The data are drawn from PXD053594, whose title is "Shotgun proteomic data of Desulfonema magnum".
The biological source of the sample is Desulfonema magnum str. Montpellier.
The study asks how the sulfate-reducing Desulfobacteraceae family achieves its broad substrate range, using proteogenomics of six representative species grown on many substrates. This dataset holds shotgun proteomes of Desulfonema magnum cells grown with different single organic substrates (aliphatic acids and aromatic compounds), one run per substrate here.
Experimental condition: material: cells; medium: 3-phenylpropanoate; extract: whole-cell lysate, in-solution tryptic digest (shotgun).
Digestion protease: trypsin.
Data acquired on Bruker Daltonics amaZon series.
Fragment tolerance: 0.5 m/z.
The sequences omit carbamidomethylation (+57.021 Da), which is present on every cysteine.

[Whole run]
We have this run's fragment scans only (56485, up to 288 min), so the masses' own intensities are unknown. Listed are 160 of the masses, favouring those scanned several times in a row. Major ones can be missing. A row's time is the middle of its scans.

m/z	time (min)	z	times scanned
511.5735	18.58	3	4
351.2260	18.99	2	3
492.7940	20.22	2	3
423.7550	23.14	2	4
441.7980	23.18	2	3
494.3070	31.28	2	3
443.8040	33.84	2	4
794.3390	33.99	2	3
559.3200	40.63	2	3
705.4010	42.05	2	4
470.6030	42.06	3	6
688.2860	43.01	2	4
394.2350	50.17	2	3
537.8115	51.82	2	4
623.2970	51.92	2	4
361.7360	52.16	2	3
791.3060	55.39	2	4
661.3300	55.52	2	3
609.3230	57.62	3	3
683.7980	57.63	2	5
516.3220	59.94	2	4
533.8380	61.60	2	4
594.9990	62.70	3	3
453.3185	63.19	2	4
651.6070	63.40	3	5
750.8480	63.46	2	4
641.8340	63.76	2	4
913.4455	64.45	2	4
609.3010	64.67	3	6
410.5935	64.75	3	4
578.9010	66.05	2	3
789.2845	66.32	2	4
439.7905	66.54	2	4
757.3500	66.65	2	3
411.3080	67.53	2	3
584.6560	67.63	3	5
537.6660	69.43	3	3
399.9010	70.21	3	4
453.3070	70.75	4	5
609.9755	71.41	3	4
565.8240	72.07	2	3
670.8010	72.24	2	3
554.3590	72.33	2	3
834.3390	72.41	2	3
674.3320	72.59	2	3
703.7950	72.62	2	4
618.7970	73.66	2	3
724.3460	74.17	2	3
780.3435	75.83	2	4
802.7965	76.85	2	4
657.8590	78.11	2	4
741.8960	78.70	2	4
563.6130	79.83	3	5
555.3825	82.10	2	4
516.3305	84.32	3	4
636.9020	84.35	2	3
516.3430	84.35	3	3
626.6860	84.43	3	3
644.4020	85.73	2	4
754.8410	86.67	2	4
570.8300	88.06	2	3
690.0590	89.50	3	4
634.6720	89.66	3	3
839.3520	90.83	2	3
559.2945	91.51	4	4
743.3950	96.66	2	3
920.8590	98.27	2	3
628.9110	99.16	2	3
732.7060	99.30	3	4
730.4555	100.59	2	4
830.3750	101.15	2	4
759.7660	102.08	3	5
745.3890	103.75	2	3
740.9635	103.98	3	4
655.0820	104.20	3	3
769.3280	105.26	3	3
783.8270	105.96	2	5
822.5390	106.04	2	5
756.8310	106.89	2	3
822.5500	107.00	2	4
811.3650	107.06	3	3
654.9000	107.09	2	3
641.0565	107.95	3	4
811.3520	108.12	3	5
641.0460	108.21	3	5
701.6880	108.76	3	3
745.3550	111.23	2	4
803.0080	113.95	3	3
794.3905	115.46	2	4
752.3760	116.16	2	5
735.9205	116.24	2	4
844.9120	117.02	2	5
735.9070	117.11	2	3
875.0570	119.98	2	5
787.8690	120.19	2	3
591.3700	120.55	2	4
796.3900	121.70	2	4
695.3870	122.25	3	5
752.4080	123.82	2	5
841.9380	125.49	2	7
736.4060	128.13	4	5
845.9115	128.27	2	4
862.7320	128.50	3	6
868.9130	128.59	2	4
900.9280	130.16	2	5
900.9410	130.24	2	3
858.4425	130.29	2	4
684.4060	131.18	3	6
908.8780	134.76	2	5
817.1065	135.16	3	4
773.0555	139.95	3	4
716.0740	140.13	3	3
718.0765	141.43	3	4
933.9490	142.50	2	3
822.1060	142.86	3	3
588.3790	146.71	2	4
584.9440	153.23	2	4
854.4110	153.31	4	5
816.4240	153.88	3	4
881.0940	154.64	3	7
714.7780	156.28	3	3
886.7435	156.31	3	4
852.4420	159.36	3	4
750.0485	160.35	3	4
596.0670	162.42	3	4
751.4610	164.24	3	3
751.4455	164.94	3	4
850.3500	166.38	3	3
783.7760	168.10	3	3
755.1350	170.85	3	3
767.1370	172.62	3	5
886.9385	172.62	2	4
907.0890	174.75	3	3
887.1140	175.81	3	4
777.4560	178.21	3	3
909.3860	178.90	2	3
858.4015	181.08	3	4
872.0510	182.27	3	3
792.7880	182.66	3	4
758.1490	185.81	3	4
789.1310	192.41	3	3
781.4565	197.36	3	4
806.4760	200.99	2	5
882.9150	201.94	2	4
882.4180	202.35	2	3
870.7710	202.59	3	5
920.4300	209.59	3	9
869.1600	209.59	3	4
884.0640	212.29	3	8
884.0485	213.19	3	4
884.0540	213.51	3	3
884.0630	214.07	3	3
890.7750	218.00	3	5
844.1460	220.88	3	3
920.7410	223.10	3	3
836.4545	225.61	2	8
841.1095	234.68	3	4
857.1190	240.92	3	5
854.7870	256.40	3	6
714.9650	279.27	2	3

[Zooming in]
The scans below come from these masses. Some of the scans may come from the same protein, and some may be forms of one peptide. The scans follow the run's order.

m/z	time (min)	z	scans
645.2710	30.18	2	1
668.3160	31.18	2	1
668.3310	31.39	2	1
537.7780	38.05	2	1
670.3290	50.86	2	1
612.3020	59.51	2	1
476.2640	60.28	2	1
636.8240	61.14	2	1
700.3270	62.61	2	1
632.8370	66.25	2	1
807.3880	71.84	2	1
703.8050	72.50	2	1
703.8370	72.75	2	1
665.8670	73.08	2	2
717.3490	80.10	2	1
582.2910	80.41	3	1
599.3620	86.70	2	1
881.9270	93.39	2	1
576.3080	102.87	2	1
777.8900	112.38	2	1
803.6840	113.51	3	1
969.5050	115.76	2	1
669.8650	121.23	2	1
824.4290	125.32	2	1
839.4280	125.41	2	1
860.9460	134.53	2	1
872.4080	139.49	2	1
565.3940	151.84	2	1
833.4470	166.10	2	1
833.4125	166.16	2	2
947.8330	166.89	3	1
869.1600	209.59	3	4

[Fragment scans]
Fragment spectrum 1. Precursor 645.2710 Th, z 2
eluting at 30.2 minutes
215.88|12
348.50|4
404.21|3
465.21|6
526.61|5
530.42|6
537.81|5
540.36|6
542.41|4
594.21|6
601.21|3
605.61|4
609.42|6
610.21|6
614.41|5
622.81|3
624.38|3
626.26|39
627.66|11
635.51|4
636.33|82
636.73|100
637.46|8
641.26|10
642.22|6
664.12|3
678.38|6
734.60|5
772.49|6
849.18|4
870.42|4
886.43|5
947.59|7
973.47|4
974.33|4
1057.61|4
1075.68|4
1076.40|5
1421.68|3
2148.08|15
Suggested sequence: SQTSNMTDYDK, very high, 99%
Interpreted peaks: 540.36 [y4], 641.26 [y5], 772.49 [y6], 886.43 [y7], 973.47 [y8], 537.81 [y9++], 215.88 [b2], 404.21 [b4], 624.38 [y5-NH3], 1057.61 [y9-NH3], 636.73 [parent-H2O++]

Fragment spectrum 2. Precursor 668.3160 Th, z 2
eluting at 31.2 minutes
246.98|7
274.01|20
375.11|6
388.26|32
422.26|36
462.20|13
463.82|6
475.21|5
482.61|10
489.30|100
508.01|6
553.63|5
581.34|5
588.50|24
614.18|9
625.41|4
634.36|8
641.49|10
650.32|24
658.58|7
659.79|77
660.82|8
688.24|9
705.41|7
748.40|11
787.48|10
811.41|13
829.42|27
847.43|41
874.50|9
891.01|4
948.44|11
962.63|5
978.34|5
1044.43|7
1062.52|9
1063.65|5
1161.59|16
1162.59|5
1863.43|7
Suggested sequence: SSEASSQAVTNVR, very high, 99%
Interpreted peaks: 388.26 [y3], 489.30 [y4], 588.50 [y5], 787.48 [y7], 874.50 [y8], 581.34 [y11++], 375.11 [b4], 462.20 [b5], 748.40 [b8], 847.43 [b9], 948.44 [b10], 1062.52 [b11], 641.49 [y6-H2O], 508.01 [y10-H2O++], 829.42 [b9-H2O], 1044.43 [b11-H2O], 1161.59 [y11 or b12], 659.79 [parent-H2O++], 1063.65 [b11 isotope]

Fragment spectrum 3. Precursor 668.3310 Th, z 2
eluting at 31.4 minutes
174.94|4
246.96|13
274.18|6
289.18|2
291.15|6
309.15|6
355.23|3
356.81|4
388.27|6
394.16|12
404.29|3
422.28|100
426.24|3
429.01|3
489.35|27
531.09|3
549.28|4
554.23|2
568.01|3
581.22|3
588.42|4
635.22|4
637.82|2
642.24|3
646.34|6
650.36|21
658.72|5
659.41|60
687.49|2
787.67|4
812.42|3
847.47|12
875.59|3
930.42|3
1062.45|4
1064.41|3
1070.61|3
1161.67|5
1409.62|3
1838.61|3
Same precursor as scan 2 and at about the same time. The peaks in common include that scan's b9, b11, y3, y4 and y5.
Suggested sequence: SSEASSQAVTNVR, very high, 99%
Interpreted peaks: 274.18 [y2], 388.27 [y3], 489.35 [y4], 588.42 [y5], 394.16 [y7++], 549.28 [b6], 847.47 [b9], 1062.45 [b11], 930.42 [b10-H2O]

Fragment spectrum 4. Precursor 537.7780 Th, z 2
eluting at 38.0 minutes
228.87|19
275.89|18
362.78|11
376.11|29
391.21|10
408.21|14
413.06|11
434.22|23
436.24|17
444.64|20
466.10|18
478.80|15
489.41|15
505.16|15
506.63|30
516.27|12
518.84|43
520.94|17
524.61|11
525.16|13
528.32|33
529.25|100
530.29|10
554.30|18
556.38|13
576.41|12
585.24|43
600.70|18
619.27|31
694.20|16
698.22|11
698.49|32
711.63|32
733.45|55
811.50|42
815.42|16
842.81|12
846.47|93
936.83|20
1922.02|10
Suggested sequence: IDINNASAEK, very high, 99%
Interpreted peaks: 275.89 [y2], 434.22 [y4], 505.16 [y5], 619.27 [y6], 733.45 [y7], 846.47 [y8], 228.87 [b2], 528.32 [parent-H2O++]

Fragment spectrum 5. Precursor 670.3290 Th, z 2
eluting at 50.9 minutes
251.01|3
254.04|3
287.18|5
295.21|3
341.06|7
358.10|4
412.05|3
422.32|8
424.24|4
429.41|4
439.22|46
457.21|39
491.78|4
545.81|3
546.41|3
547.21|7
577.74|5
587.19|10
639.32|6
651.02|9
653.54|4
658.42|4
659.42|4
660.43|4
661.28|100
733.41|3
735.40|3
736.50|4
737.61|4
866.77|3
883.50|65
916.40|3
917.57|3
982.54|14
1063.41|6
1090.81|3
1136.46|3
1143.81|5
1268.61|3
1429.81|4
Suggested sequence: ANTAVPQAYYNK, very high, 99%
Interpreted peaks: 424.24 [y3], 587.19 [y4], 658.42 [y5], 883.50 [y7], 982.54 [y8], 491.78 [y8++], 577.74 [y10++], 1268.61 [y11], 287.18 [b3], 358.10 [b4], 457.21 [b5], 916.40 [b9], 1136.46 [y10-H2O], 341.06 [b4-NH3], 439.22 [b5-H2O], 735.40 [b8-H2O], 736.50 [b8-NH3], 429.41 [a5], 661.28 [parent-H2O++]

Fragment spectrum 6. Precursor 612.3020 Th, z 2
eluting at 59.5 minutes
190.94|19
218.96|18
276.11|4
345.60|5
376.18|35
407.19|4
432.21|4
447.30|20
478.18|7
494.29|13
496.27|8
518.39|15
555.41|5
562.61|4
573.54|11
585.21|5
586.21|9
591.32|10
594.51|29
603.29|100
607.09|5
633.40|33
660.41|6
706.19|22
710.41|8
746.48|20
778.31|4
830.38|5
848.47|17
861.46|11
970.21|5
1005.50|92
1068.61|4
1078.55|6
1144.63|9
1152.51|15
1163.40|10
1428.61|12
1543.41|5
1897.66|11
Suggested sequence: AFGSDLDAATQK, very high, 99%
Interpreted peaks: 376.18 [y3], 447.30 [y4], 518.39 [y5], 633.40 [y6], 746.48 [y7], 861.46 [y8], 1005.50 [y10], 1152.51 [y11], 218.96 [b2], 276.11 [b3], 478.18 [b5], 591.32 [b6], 706.19 [b7], 848.47 [b9], 494.29 [y10-H2O++], 830.38 [b9-H2O], 190.94 [a2], 603.29 [parent-H2O++]

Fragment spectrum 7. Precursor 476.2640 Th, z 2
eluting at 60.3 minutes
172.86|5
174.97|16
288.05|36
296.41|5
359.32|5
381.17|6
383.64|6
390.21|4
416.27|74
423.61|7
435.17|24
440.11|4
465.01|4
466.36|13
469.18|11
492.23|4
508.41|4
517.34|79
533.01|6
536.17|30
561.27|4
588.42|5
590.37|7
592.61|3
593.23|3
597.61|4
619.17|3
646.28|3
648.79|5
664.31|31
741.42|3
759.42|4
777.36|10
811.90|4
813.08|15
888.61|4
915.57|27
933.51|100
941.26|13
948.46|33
Suggested sequence: SFSLTQLR, moderate, 75%
Interpreted peaks: 174.97 [y1], 288.05 [y2], 416.27 [y3], 517.34 [y4], 359.32 [y6++], 435.17 [b4], 536.17 [b5], 664.31 [b6], 777.36 [b7], 646.28 [b6-H2O], 759.42 [b7-H2O]

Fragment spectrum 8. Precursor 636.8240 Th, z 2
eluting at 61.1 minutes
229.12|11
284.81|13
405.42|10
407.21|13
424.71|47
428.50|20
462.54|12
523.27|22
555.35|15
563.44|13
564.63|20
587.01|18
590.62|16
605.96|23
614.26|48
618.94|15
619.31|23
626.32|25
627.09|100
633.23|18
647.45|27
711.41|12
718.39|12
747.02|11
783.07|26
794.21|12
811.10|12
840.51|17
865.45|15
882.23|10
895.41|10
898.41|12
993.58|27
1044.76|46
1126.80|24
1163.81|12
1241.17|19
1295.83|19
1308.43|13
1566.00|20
Suggested sequence: VEYYAGQTLTK, very high, 99%
Interpreted peaks: 462.54 [y4], 590.62 [y5], 647.45 [y6], 718.39 [y7], 1044.76 [y9], 523.27 [y9++], 229.12 [b2], 555.35 [b4], 626.32 [b5], 1126.80 [b10], 895.41 [b8-NH3]

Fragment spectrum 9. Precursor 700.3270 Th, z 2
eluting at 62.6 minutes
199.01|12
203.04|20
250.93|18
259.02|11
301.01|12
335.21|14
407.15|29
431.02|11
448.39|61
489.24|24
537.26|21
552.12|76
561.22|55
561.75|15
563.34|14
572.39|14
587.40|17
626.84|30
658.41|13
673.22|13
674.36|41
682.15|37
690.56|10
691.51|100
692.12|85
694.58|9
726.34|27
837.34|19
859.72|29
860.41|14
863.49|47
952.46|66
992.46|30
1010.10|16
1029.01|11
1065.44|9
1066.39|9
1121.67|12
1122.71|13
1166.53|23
Suggested sequence: FMEEHYDLTSK, very high, 99%
Interpreted peaks: 335.21 [y3], 448.39 [y4], 563.34 [y5], 726.34 [y6], 863.49 [y7], 992.46 [y8], 1121.67 [y9], 561.22 [y9++], 626.84 [y10++], 537.26 [b4], 674.36 [b5], 837.34 [b6], 952.46 [b7], 1065.44 [b8], 1166.53 [b9], 691.51 [parent-H2O++]

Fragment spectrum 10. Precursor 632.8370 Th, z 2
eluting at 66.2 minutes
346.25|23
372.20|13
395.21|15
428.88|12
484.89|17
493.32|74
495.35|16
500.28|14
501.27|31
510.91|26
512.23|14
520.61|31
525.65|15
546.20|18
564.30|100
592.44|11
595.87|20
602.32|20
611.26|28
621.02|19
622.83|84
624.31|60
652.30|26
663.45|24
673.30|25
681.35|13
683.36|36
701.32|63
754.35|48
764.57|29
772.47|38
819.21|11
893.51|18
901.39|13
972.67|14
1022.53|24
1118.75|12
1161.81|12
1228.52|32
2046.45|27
Suggested sequence: LEEETVAFAQK, very high, 99%
Interpreted peaks: 346.25 [y3], 493.32 [y4], 564.30 [y5], 663.45 [y6], 764.57 [y7], 893.51 [y8], 1022.53 [y9], 512.23 [y9++], 372.20 [b3], 501.27 [b4], 602.32 [b5], 701.32 [b6], 772.47 [b7], 1118.75 [b10], 683.36 [b6-H2O], 754.35 [b7-H2O], 901.39 [b8-H2O], 673.30 [a6], 624.31 [parent-H2O++]

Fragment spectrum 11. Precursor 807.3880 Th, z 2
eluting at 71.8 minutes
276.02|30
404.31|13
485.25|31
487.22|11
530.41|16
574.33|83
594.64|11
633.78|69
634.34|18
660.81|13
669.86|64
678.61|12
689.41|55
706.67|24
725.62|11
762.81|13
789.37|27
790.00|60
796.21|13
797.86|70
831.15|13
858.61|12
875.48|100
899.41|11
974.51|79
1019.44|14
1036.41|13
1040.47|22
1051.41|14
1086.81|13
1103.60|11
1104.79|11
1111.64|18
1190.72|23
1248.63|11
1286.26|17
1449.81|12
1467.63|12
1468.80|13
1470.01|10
Suggested sequence: YIAYEVGEDAVKEK, very high, 99%
Interpreted peaks: 404.31 [y3], 574.33 [y5], 689.41 [y6], 875.48 [y8], 974.51 [y9], 1103.60 [y10], 633.78 [y11++], 1040.47 [b9], 1111.64 [b10], 1467.63 [b13], 1248.63 [y11-H2O]

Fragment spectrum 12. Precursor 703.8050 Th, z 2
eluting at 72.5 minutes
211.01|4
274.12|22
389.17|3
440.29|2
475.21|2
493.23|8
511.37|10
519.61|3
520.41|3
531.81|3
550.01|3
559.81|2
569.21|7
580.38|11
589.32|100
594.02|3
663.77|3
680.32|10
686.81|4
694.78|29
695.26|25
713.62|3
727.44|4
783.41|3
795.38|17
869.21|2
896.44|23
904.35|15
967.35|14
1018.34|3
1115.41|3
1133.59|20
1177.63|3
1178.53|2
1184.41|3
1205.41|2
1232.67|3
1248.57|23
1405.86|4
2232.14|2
Suggested sequence: TGAPLATDCMDVR, very high, 99%
Interpreted peaks: 274.12 [y2], 520.41 [y4], 680.32 [y5], 795.38 [y6], 896.44 [y7], 967.35 [y8], 1177.63 [y10], 589.32 [y10++], 1248.57 [y11], 440.29 [b5], 511.37 [b6], 727.44 [b8], 1133.59 [b11], 1232.67 [b12], 475.21 [y8-H2O++], 531.81 [y9-H2O++], 580.38 [y10-H2O++], 493.23 [b6-H2O], 1115.41 [b11-H2O], 694.78 [parent-H2O++], 1178.53 [y10 isotope]

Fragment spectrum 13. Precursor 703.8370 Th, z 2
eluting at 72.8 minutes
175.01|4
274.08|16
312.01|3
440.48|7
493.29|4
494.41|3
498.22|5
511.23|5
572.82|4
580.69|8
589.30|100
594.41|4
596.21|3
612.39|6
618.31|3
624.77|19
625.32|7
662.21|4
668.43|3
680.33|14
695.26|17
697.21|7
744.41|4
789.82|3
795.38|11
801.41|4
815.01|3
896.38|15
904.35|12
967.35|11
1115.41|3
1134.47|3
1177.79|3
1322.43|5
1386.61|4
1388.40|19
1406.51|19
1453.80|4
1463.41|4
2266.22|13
Same precursor as scan 12 and at about the same time. Recurring here: scan 12's b6, y2, y5, y6, y7, y8, y10 and y10++.
Suggested sequence: TGAPLATDCMDVR, very high, 99%
Interpreted peaks: 175.01 [y1], 274.08 [y2], 680.33 [y5], 795.38 [y6], 896.38 [y7], 967.35 [y8], 1177.79 [y10], 589.30 [y10++], 624.77 [y11++], 511.23 [b6], 612.39 [b7], 662.21 [y5-H2O], 493.29 [b6-H2O], 594.41 [b7-H2O], 1115.41 [b11-H2O], 580.69 [y10-H2O++ or y10-NH3++]

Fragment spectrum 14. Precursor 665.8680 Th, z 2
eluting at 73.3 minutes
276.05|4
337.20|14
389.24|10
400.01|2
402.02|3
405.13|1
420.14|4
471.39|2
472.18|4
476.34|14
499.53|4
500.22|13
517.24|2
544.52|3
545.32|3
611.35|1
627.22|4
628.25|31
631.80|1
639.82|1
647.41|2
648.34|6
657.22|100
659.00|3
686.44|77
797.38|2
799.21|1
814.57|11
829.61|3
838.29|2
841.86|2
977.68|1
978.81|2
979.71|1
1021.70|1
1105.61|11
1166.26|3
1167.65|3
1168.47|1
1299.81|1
Suggested sequence: QPQYQPLSLEK, very high, 99%
Interpreted peaks: 276.05 [y2], 389.24 [y3], 476.34 [y4], 686.44 [y6], 814.57 [y7], 1105.61 [y9], 517.24 [b4], 544.52 [y9-H2O++], 337.20 [b3-NH3], 500.22 [b4-NH3], 627.22 [b5-H2O], 628.25 [b5-NH3], 838.29 [b7-NH3], 1167.65 [b10-NH3], 657.22 [parent-H2O++], 1168.47 [b10-NH3 isotope]

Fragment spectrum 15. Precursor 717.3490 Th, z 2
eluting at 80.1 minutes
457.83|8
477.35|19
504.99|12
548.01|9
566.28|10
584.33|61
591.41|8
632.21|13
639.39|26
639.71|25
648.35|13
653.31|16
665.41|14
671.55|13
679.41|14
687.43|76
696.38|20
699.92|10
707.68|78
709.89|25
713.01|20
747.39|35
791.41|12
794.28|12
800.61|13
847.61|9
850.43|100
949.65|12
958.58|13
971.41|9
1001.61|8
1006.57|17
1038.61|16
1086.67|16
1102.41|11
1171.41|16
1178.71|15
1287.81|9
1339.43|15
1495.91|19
Suggested sequence: GVVDGGVYPIESNK, very high, 99%
Interpreted peaks: 477.35 [y4], 687.43 [y6], 850.43 [y7], 949.65 [y8], 1006.57 [y9], 1178.71 [y11], 639.39 [y12++], 584.33 [b7], 747.39 [b8], 1086.67 [b11], 1287.81 [b13], 566.28 [b7-H2O]

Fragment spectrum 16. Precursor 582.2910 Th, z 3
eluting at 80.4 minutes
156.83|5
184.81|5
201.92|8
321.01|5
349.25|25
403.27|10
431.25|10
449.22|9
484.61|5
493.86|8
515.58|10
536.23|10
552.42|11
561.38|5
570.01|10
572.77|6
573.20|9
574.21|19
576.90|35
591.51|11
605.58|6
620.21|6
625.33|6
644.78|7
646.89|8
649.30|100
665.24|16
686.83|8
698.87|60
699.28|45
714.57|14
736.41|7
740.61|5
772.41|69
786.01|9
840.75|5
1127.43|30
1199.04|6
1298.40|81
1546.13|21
Suggested sequence: SNFVIDATGHDTNVVR, very high, 99%
Interpreted peaks: 449.22 [y8++], 649.30 [y12++], 698.87 [y13++], 772.41 [y14++], 515.58 [y14+++], 201.92 [b2], 349.25 [b3], 561.38 [b5], 686.83 [b13++], 736.41 [b14++], 786.01 [b15++], 431.25 [b4-NH3], 321.01 [a3]

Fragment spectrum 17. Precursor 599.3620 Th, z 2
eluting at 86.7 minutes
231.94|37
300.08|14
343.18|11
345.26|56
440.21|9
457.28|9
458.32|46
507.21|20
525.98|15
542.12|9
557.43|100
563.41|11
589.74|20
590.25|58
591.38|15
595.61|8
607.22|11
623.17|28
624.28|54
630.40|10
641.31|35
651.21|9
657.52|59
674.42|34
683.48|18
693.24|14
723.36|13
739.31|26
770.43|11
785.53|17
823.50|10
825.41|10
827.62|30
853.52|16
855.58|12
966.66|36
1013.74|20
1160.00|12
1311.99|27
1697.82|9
Suggested sequence: LADAGNVVIIGR, very high, 99%
Interpreted peaks: 231.94 [y2], 345.26 [y3], 458.32 [y4], 557.43 [y5], 770.43 [y7], 827.62 [y8], 1013.74 [y10], 507.21 [y10++], 300.08 [b3], 542.12 [b6], 641.31 [b7], 853.52 [b9], 966.66 [b10], 440.21 [y4-H2O], 623.17 [b7-H2O], 624.28 [b7-NH3], 723.36 [b8-NH3], 343.18 [a4], 590.25 [parent-H2O++]

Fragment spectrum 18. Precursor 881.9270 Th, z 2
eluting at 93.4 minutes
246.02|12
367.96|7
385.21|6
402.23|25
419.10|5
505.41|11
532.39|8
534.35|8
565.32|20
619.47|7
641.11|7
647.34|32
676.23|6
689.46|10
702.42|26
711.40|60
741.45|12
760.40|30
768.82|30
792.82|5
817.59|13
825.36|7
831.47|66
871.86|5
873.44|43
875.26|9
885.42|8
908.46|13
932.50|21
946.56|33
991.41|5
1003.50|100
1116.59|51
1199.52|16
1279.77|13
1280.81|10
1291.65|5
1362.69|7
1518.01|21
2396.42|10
Suggested sequence: ILDAAYIGDEHYGVAR, very high, 99%
Interpreted peaks: 246.02 [y2], 402.23 [y4], 565.32 [y5], 702.42 [y6], 831.47 [y7], 946.56 [y8], 1003.50 [y9], 1116.59 [y10], 1279.77 [y11], 676.23 [y12++], 711.40 [y13++], 768.82 [y14++], 825.36 [y15++], 647.34 [b6], 760.40 [b7], 817.59 [b8], 932.50 [b9], 619.47 [a6], 1280.81 [y11 isotope]

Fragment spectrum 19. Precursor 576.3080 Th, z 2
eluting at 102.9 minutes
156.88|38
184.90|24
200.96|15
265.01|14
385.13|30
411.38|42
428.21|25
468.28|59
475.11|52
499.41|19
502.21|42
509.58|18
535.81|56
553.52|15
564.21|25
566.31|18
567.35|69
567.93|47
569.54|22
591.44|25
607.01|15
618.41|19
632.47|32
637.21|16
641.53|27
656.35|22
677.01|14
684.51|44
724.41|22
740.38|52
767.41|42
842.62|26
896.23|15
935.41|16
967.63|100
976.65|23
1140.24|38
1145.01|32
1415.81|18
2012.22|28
Suggested sequence: AIAEWLGTYK, high, 95%
Interpreted peaks: 411.38 [y3], 468.28 [y4], 767.41 [y6], 896.23 [y7], 967.63 [y8], 385.13 [b4], 684.51 [b6], 842.62 [b8], 553.52 [b5-H2O], 567.35 [parent-H2O++]

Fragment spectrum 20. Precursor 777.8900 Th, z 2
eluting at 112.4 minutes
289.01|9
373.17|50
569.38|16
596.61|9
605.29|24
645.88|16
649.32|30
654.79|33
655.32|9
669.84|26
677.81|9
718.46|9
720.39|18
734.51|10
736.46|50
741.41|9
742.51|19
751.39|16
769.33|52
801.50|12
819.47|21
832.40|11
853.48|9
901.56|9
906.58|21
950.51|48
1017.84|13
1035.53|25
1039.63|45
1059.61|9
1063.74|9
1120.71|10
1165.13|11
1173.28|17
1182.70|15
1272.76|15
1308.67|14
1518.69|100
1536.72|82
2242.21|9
Suggested sequence: VFSTGIDVSEFPEK, very high, 99%
Interpreted peaks: 373.17 [y3], 649.32 [y5], 736.46 [y6], 950.51 [y8], 1063.74 [y9], 1120.71 [y10], 1308.67 [y12], 654.79 [y12++], 605.29 [b6], 720.39 [b7], 819.47 [b8], 906.58 [b9], 1035.53 [b10], 1182.70 [b11], 718.46 [y6-H2O], 645.88 [y12-H2O++], 801.50 [b8-H2O], 769.33 [parent-H2O++]

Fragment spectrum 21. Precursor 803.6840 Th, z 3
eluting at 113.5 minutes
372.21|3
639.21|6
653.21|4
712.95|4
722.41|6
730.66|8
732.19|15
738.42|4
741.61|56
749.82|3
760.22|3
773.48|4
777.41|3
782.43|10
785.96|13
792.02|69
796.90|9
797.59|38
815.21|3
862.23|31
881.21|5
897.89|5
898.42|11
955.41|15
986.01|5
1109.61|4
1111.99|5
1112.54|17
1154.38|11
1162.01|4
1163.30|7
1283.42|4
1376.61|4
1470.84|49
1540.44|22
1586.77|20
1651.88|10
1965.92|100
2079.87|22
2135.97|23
Suggested sequence: VSSGLGNAMEGIEMSELREEDR, high, 90%
Interpreted peaks: 862.23 [y14++], 897.89 [y15++], 955.41 [y16++], 1965.92 [y17], 2135.97 [y19], 712.95 [y19+++], 1111.99 [y20++], 741.61 [y20+++], 1376.61 [b14], 732.19 [b15++ or y12++], 796.90 [y13++ or b16++]

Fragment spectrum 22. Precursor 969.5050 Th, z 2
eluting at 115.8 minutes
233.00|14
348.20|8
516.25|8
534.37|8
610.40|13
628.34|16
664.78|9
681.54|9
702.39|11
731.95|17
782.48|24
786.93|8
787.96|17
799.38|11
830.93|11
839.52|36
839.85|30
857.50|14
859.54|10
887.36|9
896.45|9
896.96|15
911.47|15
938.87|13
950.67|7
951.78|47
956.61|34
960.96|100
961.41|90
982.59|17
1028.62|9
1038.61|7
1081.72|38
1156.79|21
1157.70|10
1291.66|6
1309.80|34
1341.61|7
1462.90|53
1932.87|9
Suggested sequence: FLSQPFHVAETFTGTAGK, very high, 99%
Interpreted peaks: 534.37 [y6], 681.54 [y7], 782.48 [y8], 911.47 [y9], 982.59 [y10], 1081.72 [y11], 1462.90 [y14], 731.95 [y14++], 839.85 [y16++], 348.20 [b3], 857.50 [b7], 956.61 [b8], 1156.79 [b10], 516.25 [y6-H2O], 786.93 [y15-H2O++], 702.39 [b6-H2O], 896.45 [b17++ or y17++], 960.96 [parent-H2O++], 961.41 [parent-NH3++], 1157.70 [b10 isotope]

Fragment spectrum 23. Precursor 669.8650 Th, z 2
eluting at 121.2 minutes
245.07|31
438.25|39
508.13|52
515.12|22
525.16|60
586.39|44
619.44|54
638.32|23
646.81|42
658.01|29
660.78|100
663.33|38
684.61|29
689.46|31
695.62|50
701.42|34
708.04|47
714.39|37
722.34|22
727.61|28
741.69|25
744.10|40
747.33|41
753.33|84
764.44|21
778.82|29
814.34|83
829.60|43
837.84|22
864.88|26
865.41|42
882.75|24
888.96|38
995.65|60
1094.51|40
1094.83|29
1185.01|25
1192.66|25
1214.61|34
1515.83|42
Suggested sequence: MLVLEDLSQYK, very high, 99%
Interpreted peaks: 438.25 [y3], 525.16 [y4], 638.32 [y5], 753.33 [y6], 995.65 [y8], 1094.51 [y9], 245.07 [b2], 586.39 [b5], 701.42 [b6], 814.34 [b7], 1192.66 [b10], 660.78 [parent-H2O++]

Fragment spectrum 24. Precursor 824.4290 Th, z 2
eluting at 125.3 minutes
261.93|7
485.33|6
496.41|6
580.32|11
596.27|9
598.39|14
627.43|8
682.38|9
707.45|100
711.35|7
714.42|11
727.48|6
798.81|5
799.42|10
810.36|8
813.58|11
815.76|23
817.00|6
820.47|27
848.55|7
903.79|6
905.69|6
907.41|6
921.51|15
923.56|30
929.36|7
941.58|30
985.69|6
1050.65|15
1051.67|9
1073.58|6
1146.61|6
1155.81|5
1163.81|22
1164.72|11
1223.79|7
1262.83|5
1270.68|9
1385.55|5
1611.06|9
Suggested sequence: VQGTVIETLPNAMFK, very high, 99%
Interpreted peaks: 496.41 [y4], 707.45 [y6], 820.47 [y7], 921.51 [y8], 1050.65 [y9], 1163.81 [y10], 1262.83 [y11], 682.38 [y12++], 485.33 [b5], 598.39 [b6], 727.48 [b7], 941.58 [b9], 1223.79 [b12], 1146.61 [y10-NH3], 580.32 [b6-H2O], 810.36 [b8-H2O], 923.56 [b9-H2O], 815.76 [parent-H2O++], 1051.67 [y9 isotope], 1164.72 [y10 isotope]

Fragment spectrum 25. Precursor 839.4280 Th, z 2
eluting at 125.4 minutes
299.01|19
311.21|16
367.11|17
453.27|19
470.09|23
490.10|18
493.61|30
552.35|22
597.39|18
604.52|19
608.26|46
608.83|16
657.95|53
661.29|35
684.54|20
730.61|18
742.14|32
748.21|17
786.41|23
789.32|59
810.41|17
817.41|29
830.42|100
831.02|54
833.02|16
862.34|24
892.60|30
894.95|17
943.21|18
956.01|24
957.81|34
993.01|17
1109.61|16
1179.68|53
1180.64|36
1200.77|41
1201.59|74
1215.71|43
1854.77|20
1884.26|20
Suggested sequence: LGDGGVATDTDWIMVK, low, 60%
Interpreted peaks: 490.10 [y4], 892.60 [y7], 1179.68 [y10], 786.41 [b9], 552.35 [b7-H2O], 830.42 [parent-H2O++], 1180.64 [y10 isotope]

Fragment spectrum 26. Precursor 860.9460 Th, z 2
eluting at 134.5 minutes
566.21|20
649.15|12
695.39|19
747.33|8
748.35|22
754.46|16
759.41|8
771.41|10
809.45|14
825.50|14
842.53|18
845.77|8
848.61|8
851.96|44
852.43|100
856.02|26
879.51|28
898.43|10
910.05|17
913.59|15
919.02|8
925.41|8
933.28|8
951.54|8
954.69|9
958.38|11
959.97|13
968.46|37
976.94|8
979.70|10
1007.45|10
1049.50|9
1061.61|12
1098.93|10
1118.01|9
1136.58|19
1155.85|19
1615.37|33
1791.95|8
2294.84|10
Suggested sequence: QLLETSGLALEDFER, high, 90%
Interpreted peaks: 566.21 [y4], 695.39 [y5], 879.51 [y7], 1049.50 [y9], 1136.58 [y10], 842.53 [b8], 913.59 [b9], 1155.85 [b11], 825.50 [b8-NH3], 852.43 [parent-H2O++]

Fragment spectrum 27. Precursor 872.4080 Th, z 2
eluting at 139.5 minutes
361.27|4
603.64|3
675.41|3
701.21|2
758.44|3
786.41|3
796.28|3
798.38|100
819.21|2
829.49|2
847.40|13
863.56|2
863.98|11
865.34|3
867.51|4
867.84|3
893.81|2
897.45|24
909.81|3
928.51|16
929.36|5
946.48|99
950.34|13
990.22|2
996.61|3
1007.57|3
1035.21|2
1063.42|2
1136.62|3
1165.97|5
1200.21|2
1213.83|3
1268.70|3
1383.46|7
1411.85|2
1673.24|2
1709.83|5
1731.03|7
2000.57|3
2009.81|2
Suggested sequence: LDCIMDVVPPQDWR, very high, 99%
Interpreted peaks: 798.38 [y6], 897.45 [y7], 996.61 [y8], 758.44 [y12++], 847.40 [b7], 946.48 [b8], 1268.70 [b11], 829.49 [b7-H2O], 928.51 [b8-H2O], 863.56 [parent-H2O++], 929.36 [b8-H2O isotope]

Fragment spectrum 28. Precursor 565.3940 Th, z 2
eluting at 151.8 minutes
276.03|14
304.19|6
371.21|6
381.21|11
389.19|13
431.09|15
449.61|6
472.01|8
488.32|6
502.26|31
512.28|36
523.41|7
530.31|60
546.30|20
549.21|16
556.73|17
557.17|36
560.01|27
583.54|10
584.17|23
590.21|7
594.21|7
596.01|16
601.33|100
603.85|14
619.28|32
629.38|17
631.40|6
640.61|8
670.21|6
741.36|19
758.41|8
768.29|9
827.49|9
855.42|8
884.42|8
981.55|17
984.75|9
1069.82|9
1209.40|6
Suggested sequence: no reliable match

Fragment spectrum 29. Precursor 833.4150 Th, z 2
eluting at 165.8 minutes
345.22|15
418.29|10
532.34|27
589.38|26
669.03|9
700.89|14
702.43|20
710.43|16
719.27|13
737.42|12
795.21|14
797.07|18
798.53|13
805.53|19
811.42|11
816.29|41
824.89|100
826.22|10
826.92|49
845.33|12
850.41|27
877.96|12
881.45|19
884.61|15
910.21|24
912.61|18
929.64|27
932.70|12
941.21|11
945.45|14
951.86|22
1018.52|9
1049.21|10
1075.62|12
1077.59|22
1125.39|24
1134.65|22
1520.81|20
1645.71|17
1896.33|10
Suggested sequence: DITFEMLNLGNSLAK, very high, 99%
Interpreted peaks: 418.29 [y4], 532.34 [y5], 589.38 [y6], 702.43 [y7], 816.29 [y8], 929.64 [y9], 669.03 [y12++], 737.42 [b6], 850.41 [b7], 1077.59 [b9], 1134.65 [b10], 798.53 [y8-H2O], 912.61 [y9-NH3], 710.43 [y13-H2O++], 719.27 [b6-H2O or y13++], 824.89 [parent-H2O++]

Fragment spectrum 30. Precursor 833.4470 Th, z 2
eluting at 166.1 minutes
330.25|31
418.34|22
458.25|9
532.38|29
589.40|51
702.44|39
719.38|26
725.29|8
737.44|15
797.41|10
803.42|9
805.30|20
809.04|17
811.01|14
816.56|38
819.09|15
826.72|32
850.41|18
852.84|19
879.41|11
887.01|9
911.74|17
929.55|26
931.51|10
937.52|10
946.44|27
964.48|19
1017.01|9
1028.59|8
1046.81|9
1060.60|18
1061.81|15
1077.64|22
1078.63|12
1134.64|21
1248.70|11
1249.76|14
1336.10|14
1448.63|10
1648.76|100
Same precursor as scan 29 and at about the same time. Shared peaks include that scan's b9, b10, y4, y5, y6, y7, y8 and y9.
Suggested sequence: DITFEMLNLGNSLAK, very high, 99%
Interpreted peaks: 418.34 [y4], 532.38 [y5], 589.40 [y6], 702.44 [y7], 816.56 [y8], 929.55 [y9], 1060.60 [y10], 330.25 [b3], 737.44 [b6], 850.41 [b7], 964.48 [b8], 1077.64 [b9], 1134.64 [b10], 1248.70 [b11], 1448.63 [b13], 719.38 [b6-H2O], 946.44 [b8-H2O], 1078.63 [b9 isotope]

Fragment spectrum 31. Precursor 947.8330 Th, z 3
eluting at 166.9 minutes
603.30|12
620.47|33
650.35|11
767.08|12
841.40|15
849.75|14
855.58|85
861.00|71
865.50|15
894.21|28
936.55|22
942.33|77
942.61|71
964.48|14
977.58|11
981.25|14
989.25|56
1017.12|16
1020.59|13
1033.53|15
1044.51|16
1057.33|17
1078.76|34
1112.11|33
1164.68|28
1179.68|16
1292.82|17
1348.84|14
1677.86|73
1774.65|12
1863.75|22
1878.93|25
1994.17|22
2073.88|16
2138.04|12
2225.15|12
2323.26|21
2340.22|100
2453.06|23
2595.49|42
Suggested sequence: YPQIFTDLADKQEITDDLDKLMTK, high, 90%
Interpreted peaks: 620.47 [y5], 1078.76 [y9], 1179.68 [y10], 1677.86 [y14], 1863.75 [y16], 989.25 [y17++], 2340.22 [y20], 2453.06 [y21], 865.50 [b7], 1164.68 [b10], 1878.93 [b16], 1994.17 [b17], 603.30 [y5-NH3], 2323.26 [y20-NH3], 1292.82 [y11 or b11]

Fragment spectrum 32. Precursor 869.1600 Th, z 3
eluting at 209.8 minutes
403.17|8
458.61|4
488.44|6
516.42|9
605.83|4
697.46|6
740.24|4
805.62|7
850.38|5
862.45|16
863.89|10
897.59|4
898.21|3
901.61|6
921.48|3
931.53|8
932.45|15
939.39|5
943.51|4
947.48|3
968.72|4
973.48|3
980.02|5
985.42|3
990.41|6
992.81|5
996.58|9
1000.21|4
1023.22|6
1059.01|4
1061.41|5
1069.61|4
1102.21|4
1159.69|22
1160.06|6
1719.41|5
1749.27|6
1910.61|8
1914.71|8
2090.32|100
Suggested sequence: WTDIPEDVLNVLSIWRPSPLVR, high, 90%
Interpreted peaks: 1749.27 [y15], 932.45 [y16++], 2090.32 [y18], 1102.21 [y19++], 1159.69 [y20++], 403.17 [b3], 516.42 [b4], 1069.61 [b9], 992.81 [y8-H2O], 488.44 [a4]

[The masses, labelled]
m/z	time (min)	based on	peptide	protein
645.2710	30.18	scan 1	SQTSNMTDYDK	AMP-binding enzyme (A0A975BRD5)
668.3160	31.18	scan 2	SSEASSQAVTNVR	Methyl-accepting chemotaxis protein signailing-domain containing protein (A0A975BN90)
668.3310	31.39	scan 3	SSEASSQAVTNVR	Methyl-accepting chemotaxis protein signailing-domain containing protein (A0A975BN90)
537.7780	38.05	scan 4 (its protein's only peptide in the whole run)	IDINNASAEK	Helix-hairpin-helix motif-containing protein (A0A975BQ88) (rests on one peptide)
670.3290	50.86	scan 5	ANTAVPQAYYNK	trpB2
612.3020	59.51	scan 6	AFGSDLDAATQK	atpA
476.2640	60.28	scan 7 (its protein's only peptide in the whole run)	SFSLTQLR (uncertain)	Phosphate ABC transporter, ATP-binding protein PstB-like (A0A975BR58), if the peptide is right (rests on one peptide)
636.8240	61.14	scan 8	VEYYAGQTLTK	dctP2
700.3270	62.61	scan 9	FMEEHYDLTSK	Cytidylate kinase-like family protein (A0A975BYP2)
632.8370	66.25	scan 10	LEEETVAFAQK	Enoyl-CoA hydratase domain-containing protein 3, mitochondrial (A0A975BKS0)
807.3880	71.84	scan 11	YIAYEVGEDAVKEK	Uncharacterized protein (A0A975BWI1)
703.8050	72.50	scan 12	TGAPLATDCMDVR	etfA2
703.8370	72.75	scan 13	TGAPLATDCMDVR	etfA2
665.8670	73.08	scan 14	QPQYQPLSLEK	atpA
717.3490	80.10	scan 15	GVVDGGVYPIESNK	dctP2
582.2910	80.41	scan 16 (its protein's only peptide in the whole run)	SNFVIDATGHDTNVVR	thiG (rests on one peptide)
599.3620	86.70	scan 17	LADAGNVVIIGR	Cytidylate kinase-like family protein (A0A975BYP2)
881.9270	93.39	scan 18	ILDAAYIGDEHYGVAR	atpD
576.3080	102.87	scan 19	AIAEWLGTYK	Uncharacterized protein (A0A975BNC4)
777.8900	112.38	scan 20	VFSTGIDVSEFPEK	Enoyl-CoA hydratase domain-containing protein 3, mitochondrial (A0A975BKS0)
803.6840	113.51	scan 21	VSSGLGNAMEGIEMSELREEDR	pdxS
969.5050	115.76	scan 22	FLSQPFHVAETFTGTAGK	atpD
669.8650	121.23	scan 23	MLVLEDLSQYK	AMP-binding enzyme (A0A975BRD5)
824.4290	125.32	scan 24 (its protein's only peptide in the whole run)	VQGTVIETLPNAMFK	infA (rests on one peptide)
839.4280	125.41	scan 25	LGDGGVATDTDWIMVK (uncertain)	DUF1566 (A0A975BFH1), if the peptide is right
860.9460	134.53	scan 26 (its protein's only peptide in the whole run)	QLLETSGLALEDFER	thlA2 (rests on one peptide)
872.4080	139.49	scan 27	LDCIMDVVPPQDWR	Methylene-tetrahydrofolate reductase C terminal domain-containing protein (A0A975BLW3)
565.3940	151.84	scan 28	no label	-
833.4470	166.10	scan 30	DITFEMLNLGNSLAK	etfA2
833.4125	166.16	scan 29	DITFEMLNLGNSLAK	etfA2
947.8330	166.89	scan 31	YPQIFTDLADKQEITDDLDKLMTK	atpA
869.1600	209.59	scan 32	WTDIPEDVLNVLSIWRPSPLVR	trpB2

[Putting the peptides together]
- Scans 1 and 23: 2 peptides of AMP-binding enzyme (dnm_063620, A0A975BRD5). These scans cover residues 2-12 and 290-300 of its 542 residues.
- Scans 5 and 32: 2 peptides of Tryptophan synthase beta chain (trpB2, A0A975BJW1). These scans cover residues 60-81 and 110-121 of its 458 residues.
- Scans 6, 14 and 31: 3 peptides of ATP synthase subunit alpha (atpA, A0A975BXY0). These scans cover residues 406-417, 431-441 and 477-500 of its 513 residues.
- Scans 8 and 15: 2 peptides of C4-TRAP dicarboxylate transporter periplasmatic binding protein (dctP2, A0A975BSS9). These scans cover residues 65-75 and 202-215 of its 339 residues.
- Scans 9 and 17: 2 peptides of Cytidylate kinase-like family protein (dnm_095300, A0A975BYP2). These scans cover residues 100-111 and 138-148 of its 203 residues.
- Scans 10 and 20: 2 peptides of Enoyl-CoA hydratase domain-containing protein 3, mitochondrial (dnm_035630, A0A975BKS0). These scans cover residues 60-73 and 186-196 of its 258 residues.
- Scans 12, 13, 29 and 30: 2 peptides of Electron transfer flavoprotein, subunit alpha (etfA2, A0A975GQH6). These scans cover residues 17-31 and 111-123 of its 323 residues.
- Scans 18 and 22: 2 peptides of ATP synthase subunit beta (atpD, A0A975BXK7). These scans cover residues 352-367 and 408-425 of its 471 residues.